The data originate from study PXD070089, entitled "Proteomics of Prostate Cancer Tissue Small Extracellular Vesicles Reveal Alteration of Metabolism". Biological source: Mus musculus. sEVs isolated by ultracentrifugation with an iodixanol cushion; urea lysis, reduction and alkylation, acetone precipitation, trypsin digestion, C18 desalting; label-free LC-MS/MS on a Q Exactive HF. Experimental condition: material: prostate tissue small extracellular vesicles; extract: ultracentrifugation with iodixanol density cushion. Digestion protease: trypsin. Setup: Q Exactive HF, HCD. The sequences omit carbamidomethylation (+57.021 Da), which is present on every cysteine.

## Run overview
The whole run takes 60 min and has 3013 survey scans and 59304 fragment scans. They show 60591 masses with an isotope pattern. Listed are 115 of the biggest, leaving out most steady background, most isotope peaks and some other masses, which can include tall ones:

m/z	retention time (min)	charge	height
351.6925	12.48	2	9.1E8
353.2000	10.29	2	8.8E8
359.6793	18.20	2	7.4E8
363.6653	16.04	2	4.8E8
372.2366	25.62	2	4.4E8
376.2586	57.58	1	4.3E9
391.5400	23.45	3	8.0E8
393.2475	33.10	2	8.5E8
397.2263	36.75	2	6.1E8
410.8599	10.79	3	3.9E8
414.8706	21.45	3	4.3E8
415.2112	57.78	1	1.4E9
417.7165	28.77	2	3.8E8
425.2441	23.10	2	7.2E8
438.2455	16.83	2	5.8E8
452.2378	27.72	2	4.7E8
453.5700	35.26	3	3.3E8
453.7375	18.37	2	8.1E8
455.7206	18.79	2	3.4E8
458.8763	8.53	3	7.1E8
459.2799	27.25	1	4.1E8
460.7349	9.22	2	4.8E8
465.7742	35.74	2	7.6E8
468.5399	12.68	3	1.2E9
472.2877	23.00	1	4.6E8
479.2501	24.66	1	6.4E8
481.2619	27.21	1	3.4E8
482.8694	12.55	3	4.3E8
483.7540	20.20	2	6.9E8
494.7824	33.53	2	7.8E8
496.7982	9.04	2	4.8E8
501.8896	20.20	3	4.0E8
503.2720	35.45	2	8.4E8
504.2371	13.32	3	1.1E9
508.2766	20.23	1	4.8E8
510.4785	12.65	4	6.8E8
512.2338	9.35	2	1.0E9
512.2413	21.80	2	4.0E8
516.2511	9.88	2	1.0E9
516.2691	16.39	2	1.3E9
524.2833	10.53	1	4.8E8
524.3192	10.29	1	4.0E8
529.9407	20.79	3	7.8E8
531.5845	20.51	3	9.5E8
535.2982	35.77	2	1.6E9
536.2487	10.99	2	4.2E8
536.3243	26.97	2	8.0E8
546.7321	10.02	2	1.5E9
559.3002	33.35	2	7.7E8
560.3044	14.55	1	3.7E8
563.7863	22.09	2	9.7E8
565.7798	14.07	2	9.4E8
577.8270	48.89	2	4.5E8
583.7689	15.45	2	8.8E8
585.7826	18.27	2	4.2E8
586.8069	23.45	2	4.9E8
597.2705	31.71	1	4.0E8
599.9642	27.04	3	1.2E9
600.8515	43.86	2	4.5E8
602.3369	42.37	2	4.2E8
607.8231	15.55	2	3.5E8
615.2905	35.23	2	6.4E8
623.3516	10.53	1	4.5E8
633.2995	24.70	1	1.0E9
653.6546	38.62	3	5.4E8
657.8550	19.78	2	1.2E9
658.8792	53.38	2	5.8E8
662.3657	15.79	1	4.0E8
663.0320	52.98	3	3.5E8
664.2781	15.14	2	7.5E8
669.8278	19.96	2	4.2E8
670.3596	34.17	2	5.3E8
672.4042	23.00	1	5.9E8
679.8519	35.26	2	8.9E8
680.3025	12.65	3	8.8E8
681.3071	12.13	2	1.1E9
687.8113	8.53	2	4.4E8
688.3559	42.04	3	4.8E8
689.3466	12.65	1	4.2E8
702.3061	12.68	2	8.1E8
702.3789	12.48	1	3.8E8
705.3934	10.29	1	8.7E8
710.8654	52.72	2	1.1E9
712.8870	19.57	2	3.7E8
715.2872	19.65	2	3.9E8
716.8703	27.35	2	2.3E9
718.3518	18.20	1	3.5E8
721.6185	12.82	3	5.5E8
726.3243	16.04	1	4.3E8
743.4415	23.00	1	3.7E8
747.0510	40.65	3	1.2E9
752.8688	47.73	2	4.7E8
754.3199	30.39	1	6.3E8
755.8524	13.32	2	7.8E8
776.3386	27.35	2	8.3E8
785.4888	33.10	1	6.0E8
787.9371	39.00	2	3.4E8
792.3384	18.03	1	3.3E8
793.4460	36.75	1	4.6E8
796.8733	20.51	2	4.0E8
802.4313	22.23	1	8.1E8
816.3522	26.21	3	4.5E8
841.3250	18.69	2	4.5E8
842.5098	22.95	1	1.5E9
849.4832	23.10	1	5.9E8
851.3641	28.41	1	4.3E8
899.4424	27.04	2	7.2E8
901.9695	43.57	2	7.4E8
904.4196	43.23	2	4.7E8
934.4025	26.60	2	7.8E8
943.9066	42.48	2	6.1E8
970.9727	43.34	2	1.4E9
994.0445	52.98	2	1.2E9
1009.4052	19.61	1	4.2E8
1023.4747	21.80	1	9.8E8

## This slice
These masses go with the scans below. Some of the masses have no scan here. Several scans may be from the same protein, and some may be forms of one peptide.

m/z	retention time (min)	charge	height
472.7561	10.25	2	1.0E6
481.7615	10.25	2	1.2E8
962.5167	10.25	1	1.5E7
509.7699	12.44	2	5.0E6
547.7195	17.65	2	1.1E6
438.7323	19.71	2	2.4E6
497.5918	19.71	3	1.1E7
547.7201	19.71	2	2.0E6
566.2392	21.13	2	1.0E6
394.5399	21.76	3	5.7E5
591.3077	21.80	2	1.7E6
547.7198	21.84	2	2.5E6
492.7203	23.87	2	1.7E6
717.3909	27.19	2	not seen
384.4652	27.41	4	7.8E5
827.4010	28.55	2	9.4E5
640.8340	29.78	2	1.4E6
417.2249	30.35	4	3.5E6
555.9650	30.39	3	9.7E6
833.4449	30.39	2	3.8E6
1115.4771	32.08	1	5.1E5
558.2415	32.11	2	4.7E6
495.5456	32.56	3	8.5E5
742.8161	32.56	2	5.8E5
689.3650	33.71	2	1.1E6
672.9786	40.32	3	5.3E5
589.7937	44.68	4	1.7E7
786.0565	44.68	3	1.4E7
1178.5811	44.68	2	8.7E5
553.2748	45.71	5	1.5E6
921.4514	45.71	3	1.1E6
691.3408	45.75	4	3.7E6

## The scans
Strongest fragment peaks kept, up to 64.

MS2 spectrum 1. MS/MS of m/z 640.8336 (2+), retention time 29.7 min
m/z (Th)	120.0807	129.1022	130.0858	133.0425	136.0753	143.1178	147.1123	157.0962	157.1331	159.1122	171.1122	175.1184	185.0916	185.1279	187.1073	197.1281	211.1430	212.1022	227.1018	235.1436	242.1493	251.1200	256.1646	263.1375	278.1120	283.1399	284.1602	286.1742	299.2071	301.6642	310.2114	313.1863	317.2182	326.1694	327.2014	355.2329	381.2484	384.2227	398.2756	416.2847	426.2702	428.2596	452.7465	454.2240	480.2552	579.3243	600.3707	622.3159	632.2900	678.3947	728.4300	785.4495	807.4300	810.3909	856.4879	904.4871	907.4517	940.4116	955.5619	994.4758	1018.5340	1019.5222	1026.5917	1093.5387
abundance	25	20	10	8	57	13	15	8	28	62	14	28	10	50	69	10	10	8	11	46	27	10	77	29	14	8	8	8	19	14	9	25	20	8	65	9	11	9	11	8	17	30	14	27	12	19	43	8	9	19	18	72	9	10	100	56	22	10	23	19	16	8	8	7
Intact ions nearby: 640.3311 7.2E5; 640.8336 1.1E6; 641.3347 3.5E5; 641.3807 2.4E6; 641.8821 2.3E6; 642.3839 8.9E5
Annotation: 175.1184 y1 | 480.2552 y4 | 579.3243 y5 | 678.3947 y6 | 807.4300 y7 | 904.4871 y8 | 452.7465 y8^2 | 1018.5340 y9 | 263.1375 b2 | 235.1436 a2 | 242.1493 internal VAA | 326.1694 internal PEV | 136.0753 immonium Y
Candidate: VYNPEVVAAYR
Chance of being right: 99%
From: Myosin-4 (Myh4, Q5SX39) (or a close relative)

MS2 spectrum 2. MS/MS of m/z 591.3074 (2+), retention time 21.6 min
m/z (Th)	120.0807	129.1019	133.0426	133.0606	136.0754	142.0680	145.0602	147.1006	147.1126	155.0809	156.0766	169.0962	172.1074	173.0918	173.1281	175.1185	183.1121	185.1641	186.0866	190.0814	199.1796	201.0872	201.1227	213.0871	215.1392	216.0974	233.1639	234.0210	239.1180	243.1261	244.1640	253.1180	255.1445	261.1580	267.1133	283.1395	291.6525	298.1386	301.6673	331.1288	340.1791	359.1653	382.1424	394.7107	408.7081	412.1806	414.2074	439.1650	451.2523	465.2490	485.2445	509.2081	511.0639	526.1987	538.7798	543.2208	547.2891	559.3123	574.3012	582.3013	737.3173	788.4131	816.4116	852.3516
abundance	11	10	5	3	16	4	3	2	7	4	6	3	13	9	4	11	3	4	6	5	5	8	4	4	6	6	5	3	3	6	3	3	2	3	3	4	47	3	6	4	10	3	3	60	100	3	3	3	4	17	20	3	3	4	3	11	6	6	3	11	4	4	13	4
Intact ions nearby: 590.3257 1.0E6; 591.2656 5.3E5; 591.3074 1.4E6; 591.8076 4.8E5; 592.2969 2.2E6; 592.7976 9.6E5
Annotation: 253.1180 y2 | 414.2074 b3 | 485.2445 b4 | 582.3013 b5 | 291.6525 b5^2 | 340.1791 b6^2 | 816.4116 b7 | 408.7081 b7^2 | 465.2490 b8^2 | 538.7798 b9^2 | 283.1395 b5-NH3^2 | 788.4131 a7 | 169.0962 internal AP | 173.0918 internal EA-CO | 201.0872 internal EA | 233.1639 internal IF-CO | 261.1580 internal IF | 298.1386 internal EAP | 120.0807 immonium F
Candidate: RQEAPPHIFS
Chance of being right: 98%
From: Myosin-4 (Myh4, Q5SX39) (or a close relative)

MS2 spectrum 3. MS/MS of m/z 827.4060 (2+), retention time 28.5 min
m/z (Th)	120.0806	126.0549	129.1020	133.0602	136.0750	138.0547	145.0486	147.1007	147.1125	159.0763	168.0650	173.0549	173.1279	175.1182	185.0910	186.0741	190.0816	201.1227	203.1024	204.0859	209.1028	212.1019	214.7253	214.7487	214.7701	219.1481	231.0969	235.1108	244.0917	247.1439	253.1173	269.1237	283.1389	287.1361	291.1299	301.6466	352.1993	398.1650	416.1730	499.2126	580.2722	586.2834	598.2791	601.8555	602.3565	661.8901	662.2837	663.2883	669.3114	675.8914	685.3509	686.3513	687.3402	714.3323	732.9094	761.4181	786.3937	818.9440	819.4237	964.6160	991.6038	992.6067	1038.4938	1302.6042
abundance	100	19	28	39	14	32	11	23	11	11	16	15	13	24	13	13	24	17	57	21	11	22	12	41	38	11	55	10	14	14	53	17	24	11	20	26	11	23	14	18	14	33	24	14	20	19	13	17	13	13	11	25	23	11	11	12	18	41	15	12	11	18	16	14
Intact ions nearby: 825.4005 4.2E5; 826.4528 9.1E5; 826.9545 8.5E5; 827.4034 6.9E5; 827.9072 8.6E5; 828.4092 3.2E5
Annotation: 253.1173 y2 | 1038.4938 y9 | 231.0969 b2 | 416.1730 b5 | 1302.6042 b13 | 235.1108 y2-H2O | 398.1650 b5-H2O | 499.2126 b6-H2O | 598.2791 b7-H2O | 203.1024 a2 | 244.0917 internal EGG | 120.0806 immonium F
Candidate: TEGGATVTVKDDQVFS
Chance of being right: 75%
From: Myosin-4 (Myh4, Q5SX39), if the peptide is right

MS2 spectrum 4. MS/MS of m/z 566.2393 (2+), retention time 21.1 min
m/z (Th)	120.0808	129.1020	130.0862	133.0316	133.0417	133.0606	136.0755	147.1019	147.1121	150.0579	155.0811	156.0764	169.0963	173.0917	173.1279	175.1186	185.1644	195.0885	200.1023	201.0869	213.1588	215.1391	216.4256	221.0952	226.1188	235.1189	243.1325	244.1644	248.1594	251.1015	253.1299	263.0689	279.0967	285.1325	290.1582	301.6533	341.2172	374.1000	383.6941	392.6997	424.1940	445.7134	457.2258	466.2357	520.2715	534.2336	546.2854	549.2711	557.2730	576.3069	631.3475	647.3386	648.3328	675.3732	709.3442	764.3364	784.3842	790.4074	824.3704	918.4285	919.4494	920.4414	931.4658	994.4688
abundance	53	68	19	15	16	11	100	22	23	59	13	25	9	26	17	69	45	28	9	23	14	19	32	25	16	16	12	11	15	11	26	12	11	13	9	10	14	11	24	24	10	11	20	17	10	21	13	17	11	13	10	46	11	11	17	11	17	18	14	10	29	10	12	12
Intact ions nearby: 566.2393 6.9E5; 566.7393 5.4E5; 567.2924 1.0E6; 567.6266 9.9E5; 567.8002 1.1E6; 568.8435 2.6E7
Annotation: 150.0579 y1 | 221.0952 y2 | 279.0967 b2 | 520.2715 b4 | 764.3364 b6 | 251.1015 a2 | 534.2336 precursor-CH4SO^2 | 136.0755 immonium Y
Candidate: YDKIEDM(+15.99)AM
Chance of being right: 75%
From: Myosin-4 (Myh4, Q5SX39) (or a close relative), if the peptide is right

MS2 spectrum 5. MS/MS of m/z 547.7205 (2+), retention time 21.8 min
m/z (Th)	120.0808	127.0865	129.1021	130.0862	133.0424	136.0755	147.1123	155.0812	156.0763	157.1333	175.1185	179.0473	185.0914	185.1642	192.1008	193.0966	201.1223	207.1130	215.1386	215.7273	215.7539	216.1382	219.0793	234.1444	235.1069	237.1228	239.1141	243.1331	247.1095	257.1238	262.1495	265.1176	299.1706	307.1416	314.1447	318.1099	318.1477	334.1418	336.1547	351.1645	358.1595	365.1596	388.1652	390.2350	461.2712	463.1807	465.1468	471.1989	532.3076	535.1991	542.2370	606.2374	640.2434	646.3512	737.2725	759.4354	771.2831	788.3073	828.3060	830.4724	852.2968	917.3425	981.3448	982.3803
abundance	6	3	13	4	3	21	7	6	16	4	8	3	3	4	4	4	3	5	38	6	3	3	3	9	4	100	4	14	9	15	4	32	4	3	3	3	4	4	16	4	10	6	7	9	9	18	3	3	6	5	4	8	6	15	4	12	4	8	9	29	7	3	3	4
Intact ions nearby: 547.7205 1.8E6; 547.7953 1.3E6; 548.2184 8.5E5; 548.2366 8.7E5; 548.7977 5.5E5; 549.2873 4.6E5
Annotation: 156.0763 y1 | 257.1238 y2 | 388.1652 y3 | 535.1991 y4 | 606.2374 y5 | 737.2725 y6 | 852.2968 y7 | 981.3448 y8 | 243.1331 b2 | 358.1595 b3 | 239.1141 y2-H2O | 471.1989 y4-CH4SO | 542.2370 y5-CH4SO | 788.3073 y7-CH4SO | 917.3425 y8-CH4SO | 215.1386 a2 | 318.1099 internal DMA | 465.1468 internal DMAM(+15.99)
Candidate: IEDMAM(+15.99)MTH
Chance of being right: 50%
Competing matches: LEDMAM(+15.99)MTH (50%)
The sequence fits with Ile and with Leu.
From: Myosin-4 (Myh4, Q5SX39) (or a close relative)

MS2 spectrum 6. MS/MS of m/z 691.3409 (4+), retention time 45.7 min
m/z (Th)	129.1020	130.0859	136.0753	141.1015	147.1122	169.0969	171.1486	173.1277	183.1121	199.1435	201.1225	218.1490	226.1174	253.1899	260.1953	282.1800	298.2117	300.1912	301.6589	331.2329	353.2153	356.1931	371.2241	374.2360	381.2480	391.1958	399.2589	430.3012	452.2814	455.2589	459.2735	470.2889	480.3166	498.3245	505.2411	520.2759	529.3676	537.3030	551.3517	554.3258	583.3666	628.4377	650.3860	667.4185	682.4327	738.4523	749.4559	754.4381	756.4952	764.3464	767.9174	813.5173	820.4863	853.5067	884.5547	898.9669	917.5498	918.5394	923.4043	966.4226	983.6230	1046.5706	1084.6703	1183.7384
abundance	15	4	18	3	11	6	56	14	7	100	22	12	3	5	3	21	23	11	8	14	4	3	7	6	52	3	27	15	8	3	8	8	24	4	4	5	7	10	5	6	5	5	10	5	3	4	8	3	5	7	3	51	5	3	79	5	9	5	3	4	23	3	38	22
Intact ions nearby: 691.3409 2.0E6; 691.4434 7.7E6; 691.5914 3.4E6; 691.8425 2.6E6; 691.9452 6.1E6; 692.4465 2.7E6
Annotation: 147.1122 y1 | 260.1953 y2 | 374.2360 y3 | 537.3030 y4 | 650.3860 y5 | 749.4559 y6 | 820.4863 y7 | 917.5498 y8 | 459.2735 y8^2 | 1046.5706 y9 | 767.9174 y13^2 | 898.9669 y15^2 | 520.2759 b4 | 764.3464 b6 | 966.4226 b8 | 923.4043 b15^2 | 129.1020 y1-H2O | 130.0859 y1-NH3 | 136.0753 immonium Y
Candidate: YDKIEDMAMMTHLHEPAVLYNLK
Chance of being right: 85%
Competing matches: FDKIEDM(+15.99)AMMTHLHEPAVLYNLK (5%)
More than one sequence is compatible with the scan.
From: Myosin-4 (Myh4, Q5SX39) (or a close relative)
Likely interfering peptide: VVVTVAGQVVVLAK, charge 2, m/z 691.44; its peaks: 199.1435 b2 | 218.1490 y2 | 298.2117 b3 | 331.2329 y3 | 399.2589 b4 | 430.3012 y4 | 498.3245 b5 | 529.3676 y5 | 628.4377 y6 | 756.4952 y7 | 813.5173 y8 | 884.5547 y9 | 983.6230 y10 | 1084.6703 y11 | 1183.7384 y12

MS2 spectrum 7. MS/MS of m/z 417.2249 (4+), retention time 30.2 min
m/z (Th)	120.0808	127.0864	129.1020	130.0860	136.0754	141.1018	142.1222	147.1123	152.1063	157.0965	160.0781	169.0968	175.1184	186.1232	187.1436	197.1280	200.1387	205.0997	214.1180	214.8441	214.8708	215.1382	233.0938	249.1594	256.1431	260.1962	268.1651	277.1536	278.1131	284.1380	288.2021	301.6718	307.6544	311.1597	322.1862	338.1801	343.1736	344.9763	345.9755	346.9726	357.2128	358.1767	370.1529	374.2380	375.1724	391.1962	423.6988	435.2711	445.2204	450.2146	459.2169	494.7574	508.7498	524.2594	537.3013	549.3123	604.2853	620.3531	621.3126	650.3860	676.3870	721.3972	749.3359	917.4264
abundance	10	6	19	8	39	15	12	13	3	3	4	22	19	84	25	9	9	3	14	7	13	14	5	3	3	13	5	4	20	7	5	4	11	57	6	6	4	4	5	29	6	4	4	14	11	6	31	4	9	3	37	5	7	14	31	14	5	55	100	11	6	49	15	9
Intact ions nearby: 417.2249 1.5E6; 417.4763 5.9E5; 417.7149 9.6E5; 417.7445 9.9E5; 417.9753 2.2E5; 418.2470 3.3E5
Relative to scan 6, the neutral mass is about 1096.46 Da lighter. Recurring here: scan 6's y1, y2, y3, y4 and y5. Shifted by that mass, divided by the ion's charge: that scan's b15^2 to 375.1724 (b6^2 here).
Annotation: 147.1123 y1 | 260.1962 y2 | 374.2380 y3 | 537.3013 y4 | 650.3860 y5 | 233.0938 b2 | 370.1529 b3 | 749.3359 b6 | 375.1724 b6^2 | 423.6988 b7^2 | 917.4264 b8 | 459.2169 b8^2 | 508.7498 b9^2 | 129.1020 y1-H2O | 130.0860 y1-NH3 | 357.2128 y3-NH3 | 450.2146 b8-H2O^2 | 205.0997 a2 | 268.1651 internal PAV | 391.1962 internal LYN | 136.0754 immonium Y
Candidate: MTHLHEPAVLYNLK
Chance of being right: 99%
From: Myosin-4 (Myh4, Q5SX39) (or a close relative)

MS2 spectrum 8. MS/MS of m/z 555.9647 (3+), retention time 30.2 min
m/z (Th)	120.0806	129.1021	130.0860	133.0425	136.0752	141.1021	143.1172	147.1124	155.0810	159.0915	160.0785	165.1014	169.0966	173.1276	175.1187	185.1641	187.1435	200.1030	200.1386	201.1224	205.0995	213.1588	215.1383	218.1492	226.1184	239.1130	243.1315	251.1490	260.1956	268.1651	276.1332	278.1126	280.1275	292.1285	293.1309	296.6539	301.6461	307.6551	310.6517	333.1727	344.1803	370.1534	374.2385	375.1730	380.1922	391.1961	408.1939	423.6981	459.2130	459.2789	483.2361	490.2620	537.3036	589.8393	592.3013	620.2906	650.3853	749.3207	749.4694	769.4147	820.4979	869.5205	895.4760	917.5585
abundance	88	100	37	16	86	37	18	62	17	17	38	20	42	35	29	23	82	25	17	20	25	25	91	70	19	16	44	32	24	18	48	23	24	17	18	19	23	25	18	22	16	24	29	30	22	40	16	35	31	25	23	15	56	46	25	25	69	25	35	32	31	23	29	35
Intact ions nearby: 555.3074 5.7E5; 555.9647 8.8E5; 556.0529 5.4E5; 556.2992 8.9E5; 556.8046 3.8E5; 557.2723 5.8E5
The same neutral mass as scan 7, at another charge and at about the same time. Shared peaks include that scan's b6^2, b7^2, b8^2, y1, y2, y3, y4 and y5.
Annotation: 147.1124 y1 | 260.1956 y2 | 374.2385 y3 | 537.3036 y4 | 650.3853 y5 | 820.4979 y7 | 459.2789 y8^2 | 370.1534 b3 | 483.2361 b4 | 620.2906 b5 | 310.6517 b5^2 | 375.1730 b6^2 | 423.6981 b7^2 | 459.2130 b8^2 | 129.1021 y1-H2O | 130.0860 y1-NH3 | 301.6461 b5-H2O^2 | 205.0995 a2 | 592.3013 a5 | 268.1651 internal PAV | 380.1922 internal LHE | 391.1961 internal LYN | 490.2620 internal VLYN | 136.0752 immonium Y
Candidate: MTHLHEPAVLYNLK
Chance of being right: 99%
From: Myosin-4 (Myh4, Q5SX39) (or a close relative)

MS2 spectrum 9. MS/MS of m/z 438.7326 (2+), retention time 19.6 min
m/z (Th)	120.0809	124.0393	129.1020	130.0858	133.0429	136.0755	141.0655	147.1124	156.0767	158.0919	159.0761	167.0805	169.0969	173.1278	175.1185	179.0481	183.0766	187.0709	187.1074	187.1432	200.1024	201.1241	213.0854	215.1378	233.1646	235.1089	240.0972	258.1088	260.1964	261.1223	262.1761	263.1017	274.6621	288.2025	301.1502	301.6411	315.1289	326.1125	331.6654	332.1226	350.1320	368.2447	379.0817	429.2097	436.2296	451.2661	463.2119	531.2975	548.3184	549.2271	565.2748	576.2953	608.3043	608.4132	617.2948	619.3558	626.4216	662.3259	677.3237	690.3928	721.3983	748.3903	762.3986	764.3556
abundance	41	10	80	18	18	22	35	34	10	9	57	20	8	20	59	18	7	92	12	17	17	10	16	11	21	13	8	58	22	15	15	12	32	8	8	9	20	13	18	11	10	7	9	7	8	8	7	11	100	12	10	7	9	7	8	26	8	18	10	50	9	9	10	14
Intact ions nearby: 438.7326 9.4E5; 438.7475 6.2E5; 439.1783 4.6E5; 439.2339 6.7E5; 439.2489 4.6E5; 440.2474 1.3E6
Annotation: 175.1185 y1 | 288.2025 y2 | 451.2661 y3 | 548.3184 y4 | 274.6621 y4^2 | 619.3558 y5 | 690.3928 y6 | 187.0709 b2 | 258.1088 b3 | 158.0919 y1-NH3 | 531.2975 y4-NH3 | 240.0972 b3-H2O | 159.0761 a2 | 169.0969 internal AP | 261.1223 internal PY | 136.0755 immonium Y
Candidate: GEAAPYLR
Chance of being right: 99%
From: Myosin-4 (Myh4, Q5SX39) (or a close relative)

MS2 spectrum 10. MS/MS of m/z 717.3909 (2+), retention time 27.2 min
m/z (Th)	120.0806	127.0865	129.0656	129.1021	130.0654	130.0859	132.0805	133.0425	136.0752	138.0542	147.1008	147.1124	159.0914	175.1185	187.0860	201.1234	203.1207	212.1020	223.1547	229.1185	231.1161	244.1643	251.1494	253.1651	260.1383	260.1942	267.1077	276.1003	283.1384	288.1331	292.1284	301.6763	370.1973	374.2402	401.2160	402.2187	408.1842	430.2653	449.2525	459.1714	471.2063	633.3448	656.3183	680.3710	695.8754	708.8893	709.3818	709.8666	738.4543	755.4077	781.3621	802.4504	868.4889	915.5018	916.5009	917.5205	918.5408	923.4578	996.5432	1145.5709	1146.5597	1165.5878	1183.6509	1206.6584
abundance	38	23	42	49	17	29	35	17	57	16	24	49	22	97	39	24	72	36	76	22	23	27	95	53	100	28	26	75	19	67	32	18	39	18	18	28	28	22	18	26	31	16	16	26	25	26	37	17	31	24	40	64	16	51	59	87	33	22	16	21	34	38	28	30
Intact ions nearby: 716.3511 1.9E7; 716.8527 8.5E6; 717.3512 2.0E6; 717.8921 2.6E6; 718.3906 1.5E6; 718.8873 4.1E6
Annotation: 147.1124 y1 | 260.1942 y2 | 374.2402 y3 | 1183.6509 y10 | 251.1494 b2 | 449.2525 b8^2 | 129.1021 y1-H2O | 130.0859 y1-NH3 | 370.1973 b3-H2O | 223.1547 a2 | 708.8893 precursor-NH3^2 | 136.0752 immonium Y
Candidate: HLHEPAVLYNLK
Chance of being right: 45%
From: Myosin-4 (Myh4, Q5SX39) (or a close relative), if the peptide is right

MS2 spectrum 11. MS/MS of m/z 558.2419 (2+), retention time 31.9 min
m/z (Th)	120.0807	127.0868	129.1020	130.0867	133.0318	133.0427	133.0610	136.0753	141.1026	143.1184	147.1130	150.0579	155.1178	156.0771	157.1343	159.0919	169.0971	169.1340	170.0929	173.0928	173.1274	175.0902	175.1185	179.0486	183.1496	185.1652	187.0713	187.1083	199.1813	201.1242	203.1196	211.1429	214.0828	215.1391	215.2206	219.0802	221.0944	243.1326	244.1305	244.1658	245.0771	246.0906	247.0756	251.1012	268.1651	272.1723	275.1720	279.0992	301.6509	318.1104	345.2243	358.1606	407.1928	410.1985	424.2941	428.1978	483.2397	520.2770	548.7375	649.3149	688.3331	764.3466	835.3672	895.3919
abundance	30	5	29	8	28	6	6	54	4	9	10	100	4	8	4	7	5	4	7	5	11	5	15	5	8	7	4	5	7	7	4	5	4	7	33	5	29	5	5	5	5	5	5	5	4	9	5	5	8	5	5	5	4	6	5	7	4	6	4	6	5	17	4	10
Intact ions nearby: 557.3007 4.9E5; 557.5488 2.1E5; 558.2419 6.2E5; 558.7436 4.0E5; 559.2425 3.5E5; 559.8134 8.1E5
Annotation: 150.0579 y1 | 221.0944 y2 | 279.0992 b2 | 407.1928 b3 | 520.2770 b4 | 649.3149 b5 | 764.3466 b6 | 895.3919 b7 | 410.1985 y7-H2O^2 | 251.1012 a2 | 318.1104 internal DMA | 358.1606 internal IED | 136.0753 immonium Y
Candidate: YDKIEDMAM
Chance of being right: 99%
From: Myosin-4 (Myh4, Q5SX39) (or a close relative)

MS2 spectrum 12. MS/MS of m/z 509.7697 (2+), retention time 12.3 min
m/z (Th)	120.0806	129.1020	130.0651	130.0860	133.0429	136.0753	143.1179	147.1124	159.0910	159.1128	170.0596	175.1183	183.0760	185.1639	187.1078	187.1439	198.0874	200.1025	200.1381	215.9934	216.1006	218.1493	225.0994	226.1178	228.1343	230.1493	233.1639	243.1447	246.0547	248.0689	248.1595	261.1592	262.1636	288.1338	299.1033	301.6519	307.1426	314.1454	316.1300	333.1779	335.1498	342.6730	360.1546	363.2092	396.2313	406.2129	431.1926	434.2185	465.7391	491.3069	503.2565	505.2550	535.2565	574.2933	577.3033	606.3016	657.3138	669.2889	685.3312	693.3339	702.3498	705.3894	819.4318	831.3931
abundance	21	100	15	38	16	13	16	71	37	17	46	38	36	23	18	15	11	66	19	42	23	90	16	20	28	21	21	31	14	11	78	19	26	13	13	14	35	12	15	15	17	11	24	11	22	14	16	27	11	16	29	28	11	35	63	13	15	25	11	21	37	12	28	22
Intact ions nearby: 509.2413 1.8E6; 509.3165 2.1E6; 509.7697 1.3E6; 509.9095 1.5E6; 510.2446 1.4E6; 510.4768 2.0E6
Annotation: 147.1124 y1 | 218.1493 y2 | 333.1779 y3 | 577.3033 y5 | 705.3894 y6 | 819.4318 y7 | 200.1025 b2 | 314.1454 b3 | 129.1020 y1-H2O | 130.0860 y1-NH3 | 200.1381 y2-H2O | 465.7391 y8-NH3^2 | 183.0760 b2-NH3 | 360.1546 internal PFD | 431.1926 internal PFDA | 120.0806 immonium F
Candidate: AQNKPFDAK
Chance of being right: 99%
From: Myosin-4 (Myh4, Q5SX39) (or a close relative)

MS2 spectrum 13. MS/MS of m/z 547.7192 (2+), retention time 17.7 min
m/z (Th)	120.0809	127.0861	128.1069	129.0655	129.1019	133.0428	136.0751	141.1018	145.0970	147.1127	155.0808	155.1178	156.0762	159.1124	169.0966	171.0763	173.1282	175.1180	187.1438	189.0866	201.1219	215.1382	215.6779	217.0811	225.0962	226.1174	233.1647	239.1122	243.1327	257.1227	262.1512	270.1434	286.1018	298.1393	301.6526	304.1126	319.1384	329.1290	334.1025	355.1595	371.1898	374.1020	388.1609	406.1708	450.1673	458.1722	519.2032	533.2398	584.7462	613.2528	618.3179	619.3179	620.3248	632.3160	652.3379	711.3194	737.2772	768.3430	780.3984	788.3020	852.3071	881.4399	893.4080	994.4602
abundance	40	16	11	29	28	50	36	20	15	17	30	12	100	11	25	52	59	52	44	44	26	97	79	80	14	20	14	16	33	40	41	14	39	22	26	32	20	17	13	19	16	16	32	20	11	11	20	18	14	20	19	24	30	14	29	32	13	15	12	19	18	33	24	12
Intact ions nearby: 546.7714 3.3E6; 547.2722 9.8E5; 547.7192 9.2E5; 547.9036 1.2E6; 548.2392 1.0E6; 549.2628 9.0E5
Annotation: 156.0762 y1 | 257.1227 y2 | 388.1609 y3 | 519.2032 y4 | 737.2772 y6 | 852.3071 y7 | 243.1327 b2 | 239.1122 y2-H2O | 788.3020 y7-CH4SO | 215.1382 a2 | 334.1025 internal DM(+15.99)A
Candidate: IEDM(+15.99)AMMTH
Chance of being right: 50%
Competing matches: LEDM(+15.99)AMMTH (50%)
The sequence fits with Ile and with Leu.
From: Myosin-4 (Myh4, Q5SX39) (or a close relative)

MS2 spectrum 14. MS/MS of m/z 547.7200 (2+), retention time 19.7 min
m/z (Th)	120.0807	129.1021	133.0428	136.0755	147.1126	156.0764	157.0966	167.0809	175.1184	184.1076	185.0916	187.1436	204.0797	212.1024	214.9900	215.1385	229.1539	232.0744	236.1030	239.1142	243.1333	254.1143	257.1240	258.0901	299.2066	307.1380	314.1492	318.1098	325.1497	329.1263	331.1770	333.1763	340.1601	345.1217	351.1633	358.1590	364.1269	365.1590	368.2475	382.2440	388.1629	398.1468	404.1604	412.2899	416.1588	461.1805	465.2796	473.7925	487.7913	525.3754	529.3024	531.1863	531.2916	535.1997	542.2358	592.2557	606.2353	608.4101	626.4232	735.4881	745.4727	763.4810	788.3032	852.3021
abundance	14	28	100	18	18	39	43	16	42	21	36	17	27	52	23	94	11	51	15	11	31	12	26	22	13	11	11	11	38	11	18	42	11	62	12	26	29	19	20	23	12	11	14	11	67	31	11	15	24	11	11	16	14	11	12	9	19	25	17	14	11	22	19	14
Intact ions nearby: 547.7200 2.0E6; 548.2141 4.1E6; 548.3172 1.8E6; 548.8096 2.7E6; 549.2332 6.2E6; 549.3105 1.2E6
Annotation: 156.0764 y1 | 257.1240 y2 | 388.1629 y3 | 535.1997 y4 | 606.2353 y5 | 852.3021 y7 | 243.1333 b2 | 358.1590 b3 | 239.1142 y2-H2O | 542.2358 y5-CH4SO | 788.3032 y7-CH4SO | 215.1385 a2
Candidate: IEDMAM(+15.99)MTH
Chance of being right: 45%
Competing matches: IEDMAMM(+15.99)TH (25%); LEDMAMM(+15.99)TH (25%)
From: Myosin-4 (Myh4, Q5SX39) (or a close relative)

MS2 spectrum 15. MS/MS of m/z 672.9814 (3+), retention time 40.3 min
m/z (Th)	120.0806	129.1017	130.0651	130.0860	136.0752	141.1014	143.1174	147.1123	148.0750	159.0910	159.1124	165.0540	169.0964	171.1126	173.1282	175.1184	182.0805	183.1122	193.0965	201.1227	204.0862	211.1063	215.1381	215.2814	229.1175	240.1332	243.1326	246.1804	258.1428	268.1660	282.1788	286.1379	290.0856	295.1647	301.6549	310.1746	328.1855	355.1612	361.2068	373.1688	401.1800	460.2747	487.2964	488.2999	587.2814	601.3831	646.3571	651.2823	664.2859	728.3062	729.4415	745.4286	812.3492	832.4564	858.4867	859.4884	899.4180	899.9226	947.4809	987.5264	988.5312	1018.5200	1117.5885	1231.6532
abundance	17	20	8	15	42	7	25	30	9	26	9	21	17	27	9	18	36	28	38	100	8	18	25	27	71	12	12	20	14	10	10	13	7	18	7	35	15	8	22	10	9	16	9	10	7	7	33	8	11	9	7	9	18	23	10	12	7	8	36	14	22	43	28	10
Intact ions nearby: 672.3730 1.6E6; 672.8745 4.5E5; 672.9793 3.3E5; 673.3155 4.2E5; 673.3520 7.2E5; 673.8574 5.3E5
Annotation: 182.0805 y1 | 295.1647 y2 | 243.1326 b2 | 728.3062 b12^2 | 812.3492 b14^2 | 215.1381 a2 | 136.0752 immonium Y
Candidate: IEDMAMM(+15.99)THLHEPAVLY
Chance of being right: 25%
Competing matches: IEDM(+15.99)AMMTHLHEPAVLY (25%); IEDMAM(+15.99)MTHLHEPAVLY (20%)
The site of the modification is ambiguous.
From: Myosin-4 (Myh4, Q5SX39) (or a close relative), if the peptide is right

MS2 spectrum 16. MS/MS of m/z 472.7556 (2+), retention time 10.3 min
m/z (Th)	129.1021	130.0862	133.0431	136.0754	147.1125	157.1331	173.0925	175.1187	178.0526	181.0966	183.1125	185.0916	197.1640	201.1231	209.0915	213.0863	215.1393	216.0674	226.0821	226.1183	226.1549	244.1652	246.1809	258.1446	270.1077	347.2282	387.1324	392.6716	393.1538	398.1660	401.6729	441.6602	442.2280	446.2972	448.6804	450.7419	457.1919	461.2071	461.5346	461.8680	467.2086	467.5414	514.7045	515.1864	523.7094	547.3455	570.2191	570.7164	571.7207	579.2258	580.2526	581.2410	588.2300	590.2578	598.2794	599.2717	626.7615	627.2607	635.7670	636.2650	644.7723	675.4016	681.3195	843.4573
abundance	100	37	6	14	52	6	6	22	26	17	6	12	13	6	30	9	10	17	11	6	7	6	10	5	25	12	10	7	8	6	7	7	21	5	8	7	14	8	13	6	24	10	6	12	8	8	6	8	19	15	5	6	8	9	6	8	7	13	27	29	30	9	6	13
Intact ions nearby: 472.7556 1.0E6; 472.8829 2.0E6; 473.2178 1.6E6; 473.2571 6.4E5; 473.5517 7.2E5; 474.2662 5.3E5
Annotation: 147.1125 y1 | 246.1809 y2 | 347.2282 y3 | 446.2972 y4 | 547.3455 y5 | 675.4016 y7 | 843.4573 y9 | 213.0863 b2 | 270.1077 b3 | 398.1660 b5 | 598.2794 b7 | 129.1021 y1-H2O | 130.0862 y1-NH3 | 681.3195 b8-H2O | 185.0916 a2 | 226.0821 internal E(-18.01)GG
Candidate: TE(-18.01)GGATVTVK
Chance of being right: 50%
Competing matches: T(-18.01)EGGATVTVK (40%)
The site of the modification is ambiguous.
From: Myosin-4 (Myh4, Q5SX39)

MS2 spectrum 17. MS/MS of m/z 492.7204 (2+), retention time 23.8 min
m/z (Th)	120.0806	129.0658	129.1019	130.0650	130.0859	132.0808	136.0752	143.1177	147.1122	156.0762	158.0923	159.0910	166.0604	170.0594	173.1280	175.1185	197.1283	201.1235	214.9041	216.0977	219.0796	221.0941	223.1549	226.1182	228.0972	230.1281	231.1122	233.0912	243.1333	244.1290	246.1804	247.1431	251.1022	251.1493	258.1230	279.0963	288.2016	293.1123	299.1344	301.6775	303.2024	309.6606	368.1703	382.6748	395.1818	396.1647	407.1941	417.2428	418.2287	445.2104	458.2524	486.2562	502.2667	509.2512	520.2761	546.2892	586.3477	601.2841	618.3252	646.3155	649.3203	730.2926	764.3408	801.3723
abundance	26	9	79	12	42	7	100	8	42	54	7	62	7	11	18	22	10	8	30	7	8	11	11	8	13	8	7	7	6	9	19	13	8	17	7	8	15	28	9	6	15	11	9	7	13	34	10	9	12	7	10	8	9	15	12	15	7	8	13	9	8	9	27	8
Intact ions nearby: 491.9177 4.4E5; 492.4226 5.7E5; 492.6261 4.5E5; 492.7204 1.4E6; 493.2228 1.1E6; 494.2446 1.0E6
Relative to scan 11, this peptide measures about 131.04 Da lighter. The peaks in common include scan 11's b2, b3, b4, b5 and b6.
Annotation: 221.0941 y2 | 279.0963 b2 | 407.1941 b3 | 520.2761 b4 | 649.3203 b5 | 764.3408 b6 | 382.6748 b6^2 | 502.2667 b4-H2O | 251.1022 a2 | 136.0752 immonium Y
Candidate: YDKIEDMA
Chance of being right: 60%
From: Myosin-4 (Myh4, Q5SX39) (or a close relative), if the peptide is right

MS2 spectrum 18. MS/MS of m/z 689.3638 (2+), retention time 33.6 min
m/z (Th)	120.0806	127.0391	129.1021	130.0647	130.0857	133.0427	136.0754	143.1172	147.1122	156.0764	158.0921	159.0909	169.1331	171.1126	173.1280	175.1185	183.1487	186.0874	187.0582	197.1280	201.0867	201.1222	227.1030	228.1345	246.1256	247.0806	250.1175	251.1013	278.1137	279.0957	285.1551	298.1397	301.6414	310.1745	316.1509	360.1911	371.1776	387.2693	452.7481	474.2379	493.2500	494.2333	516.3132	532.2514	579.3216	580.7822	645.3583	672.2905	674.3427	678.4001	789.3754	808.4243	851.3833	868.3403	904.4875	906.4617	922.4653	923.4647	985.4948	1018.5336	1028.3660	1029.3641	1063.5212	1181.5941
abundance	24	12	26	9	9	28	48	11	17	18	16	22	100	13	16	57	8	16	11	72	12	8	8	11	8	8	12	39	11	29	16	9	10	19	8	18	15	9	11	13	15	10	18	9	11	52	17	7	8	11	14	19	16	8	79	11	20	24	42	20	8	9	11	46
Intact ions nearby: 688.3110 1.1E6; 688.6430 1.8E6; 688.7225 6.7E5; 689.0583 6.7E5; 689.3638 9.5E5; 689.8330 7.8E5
Against scan 1, this peptide measures about 97.06 Da heavier. The peaks in common include scan 1's y1, y5, y8, y8^2 and y9. Moved by the same mass: that scan's b2 to 360.1911 (b3 here).
Annotation: 175.1185 y1 | 579.3216 y5 | 904.4875 y8 | 452.7481 y8^2 | 1018.5336 y9 | 1181.5941 y10 | 197.1280 b2 | 360.1911 b3 | 474.2379 b4 | 158.0921 y1-NH3 | 169.1331 a2 | 136.0754 immonium Y
Candidate: PVYNPEVVAAYR
Chance of being right: 99%
From: Myosin-4 (Myh4, Q5SX39) (or a close relative)

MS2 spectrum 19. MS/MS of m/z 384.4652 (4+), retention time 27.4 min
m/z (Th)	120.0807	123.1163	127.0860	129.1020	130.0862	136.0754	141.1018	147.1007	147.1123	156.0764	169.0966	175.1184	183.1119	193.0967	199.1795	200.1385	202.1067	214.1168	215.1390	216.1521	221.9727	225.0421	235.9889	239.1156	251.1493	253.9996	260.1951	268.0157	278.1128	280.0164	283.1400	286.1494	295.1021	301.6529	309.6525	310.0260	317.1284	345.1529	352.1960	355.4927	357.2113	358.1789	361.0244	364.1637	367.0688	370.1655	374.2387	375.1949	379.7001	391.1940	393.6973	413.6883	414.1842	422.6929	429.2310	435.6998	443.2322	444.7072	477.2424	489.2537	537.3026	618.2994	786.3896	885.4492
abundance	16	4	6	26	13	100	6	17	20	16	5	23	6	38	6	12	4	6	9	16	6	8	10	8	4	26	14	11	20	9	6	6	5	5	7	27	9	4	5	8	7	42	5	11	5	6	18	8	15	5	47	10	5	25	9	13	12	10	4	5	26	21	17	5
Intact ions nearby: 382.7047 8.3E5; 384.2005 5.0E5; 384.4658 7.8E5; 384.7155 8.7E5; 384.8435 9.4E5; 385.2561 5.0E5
Relative to scan 7, this peptide measures about 131.04 Da lighter. The peaks in common include scan 7's y1, y2, y3 and y4. Shifted by that mass, divided by the ion's charge: scan 7's b3 to 239.1156 (b2 here), b6 to 618.2994 (b5 here), b6^2 to 309.6525 (b5^2 here), b7^2 to 358.1789 (b6^2 here), b8 to 786.3896 (b7 here).
Annotation: 147.1123 y1 | 260.1951 y2 | 374.2387 y3 | 537.3026 y4 | 239.1156 b2 | 352.1960 b3 | 489.2537 b4 | 618.2994 b5 | 309.6525 b5^2 | 358.1789 b6^2 | 786.3896 b7 | 393.6973 b7^2 | 885.4492 b8 | 443.2322 b8^2 | 129.1020 y1-H2O | 130.0862 y1-NH3 | 357.2113 y3-NH3 | 141.1018 internal PA-CO | 169.0966 internal PA | 251.1493 internal HL | 278.1128 internal YN | 364.1637 internal HEP | 391.1940 internal LYN | 477.2424 internal LHEP | 136.0754 immonium Y
Candidate: THLHEPAVLYNLK
Chance of being right: 99%
From: Myosin-4 (Myh4, Q5SX39) (or a close relative)

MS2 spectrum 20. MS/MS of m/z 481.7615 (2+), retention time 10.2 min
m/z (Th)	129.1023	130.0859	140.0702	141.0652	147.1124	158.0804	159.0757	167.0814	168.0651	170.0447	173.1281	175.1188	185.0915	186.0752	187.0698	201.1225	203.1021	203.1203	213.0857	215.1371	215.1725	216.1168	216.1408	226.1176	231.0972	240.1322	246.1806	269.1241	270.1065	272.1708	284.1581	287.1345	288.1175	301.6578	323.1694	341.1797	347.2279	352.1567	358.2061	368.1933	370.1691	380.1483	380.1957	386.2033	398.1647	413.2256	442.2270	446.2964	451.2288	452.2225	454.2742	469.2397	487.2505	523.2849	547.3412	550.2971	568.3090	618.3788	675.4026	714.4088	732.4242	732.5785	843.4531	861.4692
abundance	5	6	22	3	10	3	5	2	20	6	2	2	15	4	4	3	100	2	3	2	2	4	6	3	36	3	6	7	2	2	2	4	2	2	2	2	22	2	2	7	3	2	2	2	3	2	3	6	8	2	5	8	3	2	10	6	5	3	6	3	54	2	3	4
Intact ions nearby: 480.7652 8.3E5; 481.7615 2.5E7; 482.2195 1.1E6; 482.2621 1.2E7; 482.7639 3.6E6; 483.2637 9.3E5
Annotation: 147.1124 y1 | 246.1806 y2 | 347.2279 y3 | 446.2964 y4 | 547.3412 y5 | 618.3788 y6 | 675.4026 y7 | 732.4242 y8 | 861.4692 y9 | 231.0972 b2 | 288.1175 b3 | 129.1023 y1-H2O | 130.0859 y1-NH3 | 714.4088 y8-H2O | 358.2061 y8-NH3^2 | 843.4531 y9-H2O | 213.0857 b2-H2O | 270.1065 b3-H2O | 398.1647 b5-H2O | 203.1021 a2 | 159.0757 internal EG-CO | 173.1281 internal TV-CO | 187.0698 internal EG | 201.1225 internal TV | 287.1345 internal GGAT
Candidate: TEGGATVTVK
Chance of being right: 99%
From: Myosin-4 (Myh4, Q5SX39)

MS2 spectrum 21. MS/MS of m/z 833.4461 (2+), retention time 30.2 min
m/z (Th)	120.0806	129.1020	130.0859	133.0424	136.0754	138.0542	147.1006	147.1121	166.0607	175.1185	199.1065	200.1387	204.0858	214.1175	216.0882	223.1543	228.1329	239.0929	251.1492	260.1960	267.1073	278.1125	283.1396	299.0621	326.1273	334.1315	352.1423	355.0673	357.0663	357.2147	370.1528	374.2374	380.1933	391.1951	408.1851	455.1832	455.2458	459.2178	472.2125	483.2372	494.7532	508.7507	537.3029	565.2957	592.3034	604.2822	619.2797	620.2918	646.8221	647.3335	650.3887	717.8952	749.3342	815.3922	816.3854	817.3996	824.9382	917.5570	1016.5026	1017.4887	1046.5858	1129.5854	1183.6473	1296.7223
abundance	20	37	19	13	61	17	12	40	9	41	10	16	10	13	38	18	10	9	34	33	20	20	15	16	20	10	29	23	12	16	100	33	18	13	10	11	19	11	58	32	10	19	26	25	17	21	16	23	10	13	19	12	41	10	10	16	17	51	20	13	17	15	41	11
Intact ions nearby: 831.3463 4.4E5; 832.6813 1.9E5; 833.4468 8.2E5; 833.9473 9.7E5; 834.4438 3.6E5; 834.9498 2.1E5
The same neutral mass as scan 8, at another charge and at about the same time. Shared peaks include scan 8's b4, b5, b8^2, y1, y2, y3, y4 and y5.
Annotation: 147.1121 y1 | 260.1960 y2 | 374.2374 y3 | 537.3029 y4 | 650.3887 y5 | 917.5570 y8 | 1046.5858 y9 | 1183.6473 y10 | 1296.7223 y11 | 370.1528 b3 | 483.2372 b4 | 620.2918 b5 | 749.3342 b6 | 459.2178 b8^2 | 1016.5026 b9 | 508.7507 b9^2 | 1129.5854 b10 | 565.2957 b10^2 | 646.8221 b11^2 | 129.1020 y1-H2O | 130.0859 y1-NH3 | 357.2147 y3-NH3 | 352.1423 b3-H2O | 455.2458 a4 | 592.3034 a5 | 824.9382 precursor-NH3^2 | 200.1387 internal NL-CO | 223.1543 internal HL-CO | 228.1329 internal NL | 251.1492 internal HL | 267.1073 internal HE | 278.1125 internal YN | 380.1933 internal LHE | 391.1951 internal LYN | 136.0754 immonium Y
Candidate: MTHLHEPAVLYNLK
Chance of being right: 99%
From: Myosin-4 (Myh4, Q5SX39) (or a close relative)

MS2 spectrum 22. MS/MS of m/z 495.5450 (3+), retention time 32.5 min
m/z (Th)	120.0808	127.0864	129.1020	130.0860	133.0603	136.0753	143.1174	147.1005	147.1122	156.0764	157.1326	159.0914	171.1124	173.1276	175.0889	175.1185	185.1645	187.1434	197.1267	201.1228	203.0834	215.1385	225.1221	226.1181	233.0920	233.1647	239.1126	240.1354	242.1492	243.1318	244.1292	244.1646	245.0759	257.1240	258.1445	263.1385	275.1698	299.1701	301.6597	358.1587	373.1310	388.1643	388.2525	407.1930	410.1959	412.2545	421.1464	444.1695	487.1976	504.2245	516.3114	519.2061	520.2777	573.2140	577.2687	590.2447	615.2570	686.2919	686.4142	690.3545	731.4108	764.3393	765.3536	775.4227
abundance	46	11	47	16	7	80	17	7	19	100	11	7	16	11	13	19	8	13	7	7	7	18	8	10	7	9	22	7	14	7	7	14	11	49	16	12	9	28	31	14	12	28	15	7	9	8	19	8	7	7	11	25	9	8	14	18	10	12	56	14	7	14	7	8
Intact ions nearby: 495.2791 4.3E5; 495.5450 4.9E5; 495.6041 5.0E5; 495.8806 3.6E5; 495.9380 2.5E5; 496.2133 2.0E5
Compared with scan 11, this peptide measures about 369.14 Da heavier. Shared peaks include that scan's b3, b4 and b6. Moved by the same mass: scan 11's y1 to 519.2061 (y4 here), y2 to 590.2447 (y5 here).
Annotation: 156.0764 y1 | 257.1240 y2 | 388.1643 y3 | 519.2061 y4 | 590.2447 y5 | 407.1930 b3 | 520.2777 b4 | 764.3393 b6 | 239.1126 y2-H2O | 358.1587 internal IED | 136.0753 immonium Y
Candidate: YDKIEDMAMMTH
Chance of being right: 99%
From: Myosin-4 (Myh4, Q5SX39) (or a close relative)

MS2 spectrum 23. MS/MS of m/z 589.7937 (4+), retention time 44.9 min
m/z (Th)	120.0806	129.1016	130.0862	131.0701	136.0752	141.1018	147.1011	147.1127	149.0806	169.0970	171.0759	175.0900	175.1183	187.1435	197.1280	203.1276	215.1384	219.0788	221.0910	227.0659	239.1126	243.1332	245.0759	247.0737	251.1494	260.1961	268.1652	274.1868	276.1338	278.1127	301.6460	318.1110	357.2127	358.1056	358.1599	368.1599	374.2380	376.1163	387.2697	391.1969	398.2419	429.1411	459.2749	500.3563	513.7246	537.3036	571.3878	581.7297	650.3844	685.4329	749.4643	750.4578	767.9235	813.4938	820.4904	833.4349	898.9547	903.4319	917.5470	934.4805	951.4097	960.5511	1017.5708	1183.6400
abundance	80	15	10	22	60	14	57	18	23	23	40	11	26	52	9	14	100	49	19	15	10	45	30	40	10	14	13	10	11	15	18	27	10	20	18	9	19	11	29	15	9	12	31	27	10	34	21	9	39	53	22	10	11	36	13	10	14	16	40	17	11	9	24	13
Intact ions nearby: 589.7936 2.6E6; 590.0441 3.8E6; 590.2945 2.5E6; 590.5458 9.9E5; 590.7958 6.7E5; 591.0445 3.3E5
Relative to scan 6, this peptide measures about 406.19 Da lighter. Recurring here: that scan's y3, y4, y5, y7, y8, y8^2, y13^2 and y15^2. Shifted by that mass: scan 6's b6 to 358.1599 (b3 here).
Annotation: 147.1127 y1 | 260.1961 y2 | 374.2380 y3 | 537.3036 y4 | 650.3844 y5 | 820.4904 y7 | 917.5470 y8 | 459.2749 y8^2 | 1183.6400 y10 | 767.9235 y13^2 | 833.4349 y14^2 | 898.9547 y15^2 | 934.4805 y16^2 | 243.1332 b2 | 358.1599 b3 | 129.1016 y1-H2O | 130.0862 y1-NH3 | 357.2127 y3-NH3 | 215.1384 a2 | 268.1652 internal PAV | 318.1110 internal DMA | 358.1056 internal EDM-H2O | 376.1163 internal EDM | 391.1969 internal LYN | 136.0752 immonium Y
Candidate: IEDMAMMTHLHEPAVLYNLK
Chance of being right: 99%
From: Myosin-4 (Myh4, Q5SX39) (or a close relative)

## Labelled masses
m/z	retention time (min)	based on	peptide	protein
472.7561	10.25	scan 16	TE(-18.01)GGATVTVK (site uncertain)	Myh4
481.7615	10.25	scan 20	TEGGATVTVK	Myh4
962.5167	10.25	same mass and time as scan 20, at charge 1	TEGGATVTVK	Myh4
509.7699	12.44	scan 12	AQNKPFDAK	Myh4 (or a close relative)
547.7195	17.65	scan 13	IEDM(+15.99)AMMTH (I or L uncertain)	Myh4 (or a close relative)
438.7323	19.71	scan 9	GEAAPYLR	Myh4 (or a close relative)
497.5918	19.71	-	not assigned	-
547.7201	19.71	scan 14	IEDMAM(+15.99)MTH (site uncertain)	Myh4 (or a close relative)
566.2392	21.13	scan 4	YDKIEDM(+15.99)AM (uncertain)	Myh4 (or a close relative), if the peptide is right
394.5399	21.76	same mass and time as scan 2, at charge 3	RQEAPPHIFS	Myh4 (or a close relative)
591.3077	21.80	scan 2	RQEAPPHIFS	Myh4 (or a close relative)
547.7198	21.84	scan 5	IEDMAM(+15.99)MTH (I or L uncertain)	Myh4 (or a close relative)
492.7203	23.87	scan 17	YDKIEDMA (uncertain)	Myh4 (or a close relative), if the peptide is right
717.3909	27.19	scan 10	HLHEPAVLYNLK (only a guess)	Myh4 (or a close relative), if the peptide is right
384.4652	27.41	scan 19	THLHEPAVLYNLK	Myh4 (or a close relative)
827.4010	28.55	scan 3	TEGGATVTVKDDQVFS (uncertain)	Myh4, if the peptide is right
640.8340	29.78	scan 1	VYNPEVVAAYR	Myh4 (or a close relative)
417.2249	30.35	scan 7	MTHLHEPAVLYNLK	Myh4 (or a close relative)
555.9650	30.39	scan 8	MTHLHEPAVLYNLK	Myh4 (or a close relative)
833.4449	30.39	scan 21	MTHLHEPAVLYNLK	Myh4 (or a close relative)
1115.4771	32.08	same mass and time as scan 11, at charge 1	YDKIEDMAM	Myh4 (or a close relative)
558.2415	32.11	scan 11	YDKIEDMAM	Myh4 (or a close relative)
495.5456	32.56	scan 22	YDKIEDMAMMTH	Myh4 (or a close relative)
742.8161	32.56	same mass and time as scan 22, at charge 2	YDKIEDMAMMTH	Myh4 (or a close relative)
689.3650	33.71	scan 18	PVYNPEVVAAYR	Myh4 (or a close relative)
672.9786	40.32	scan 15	IEDMAMM(+15.99)THLHEPAVLY (only a guess)	Myh4 (or a close relative), if the peptide is right
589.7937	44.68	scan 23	IEDMAMMTHLHEPAVLYNLK	Myh4 (or a close relative)
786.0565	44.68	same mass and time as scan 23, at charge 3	IEDMAMMTHLHEPAVLYNLK	Myh4 (or a close relative)
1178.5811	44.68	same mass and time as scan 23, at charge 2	IEDMAMMTHLHEPAVLYNLK	Myh4 (or a close relative)
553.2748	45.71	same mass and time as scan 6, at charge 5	YDKIEDMAMMTHLHEPAVLYNLK	Myh4 (or a close relative)
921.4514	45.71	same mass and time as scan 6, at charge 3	YDKIEDMAMMTHLHEPAVLYNLK	Myh4 (or a close relative)
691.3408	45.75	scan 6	YDKIEDMAMMTHLHEPAVLYNLK	Myh4 (or a close relative)

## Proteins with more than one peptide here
- Scans 1, 2, 5, 6, 7, 8, 9, 11, 12, 13, 14, 16, 18, 19, 20, 21, 22 and 23: 13 peptides of Myosin-4 (Myh4, Q5SX39). These scans cover residues 11-18, 27-35, 64-73, 85-107, 133-144 and 148-157 of its 1939 residues. 12 of the peptides could also come from a close relative. Scans 3, 4, 10, 15 and 17 may belong here too.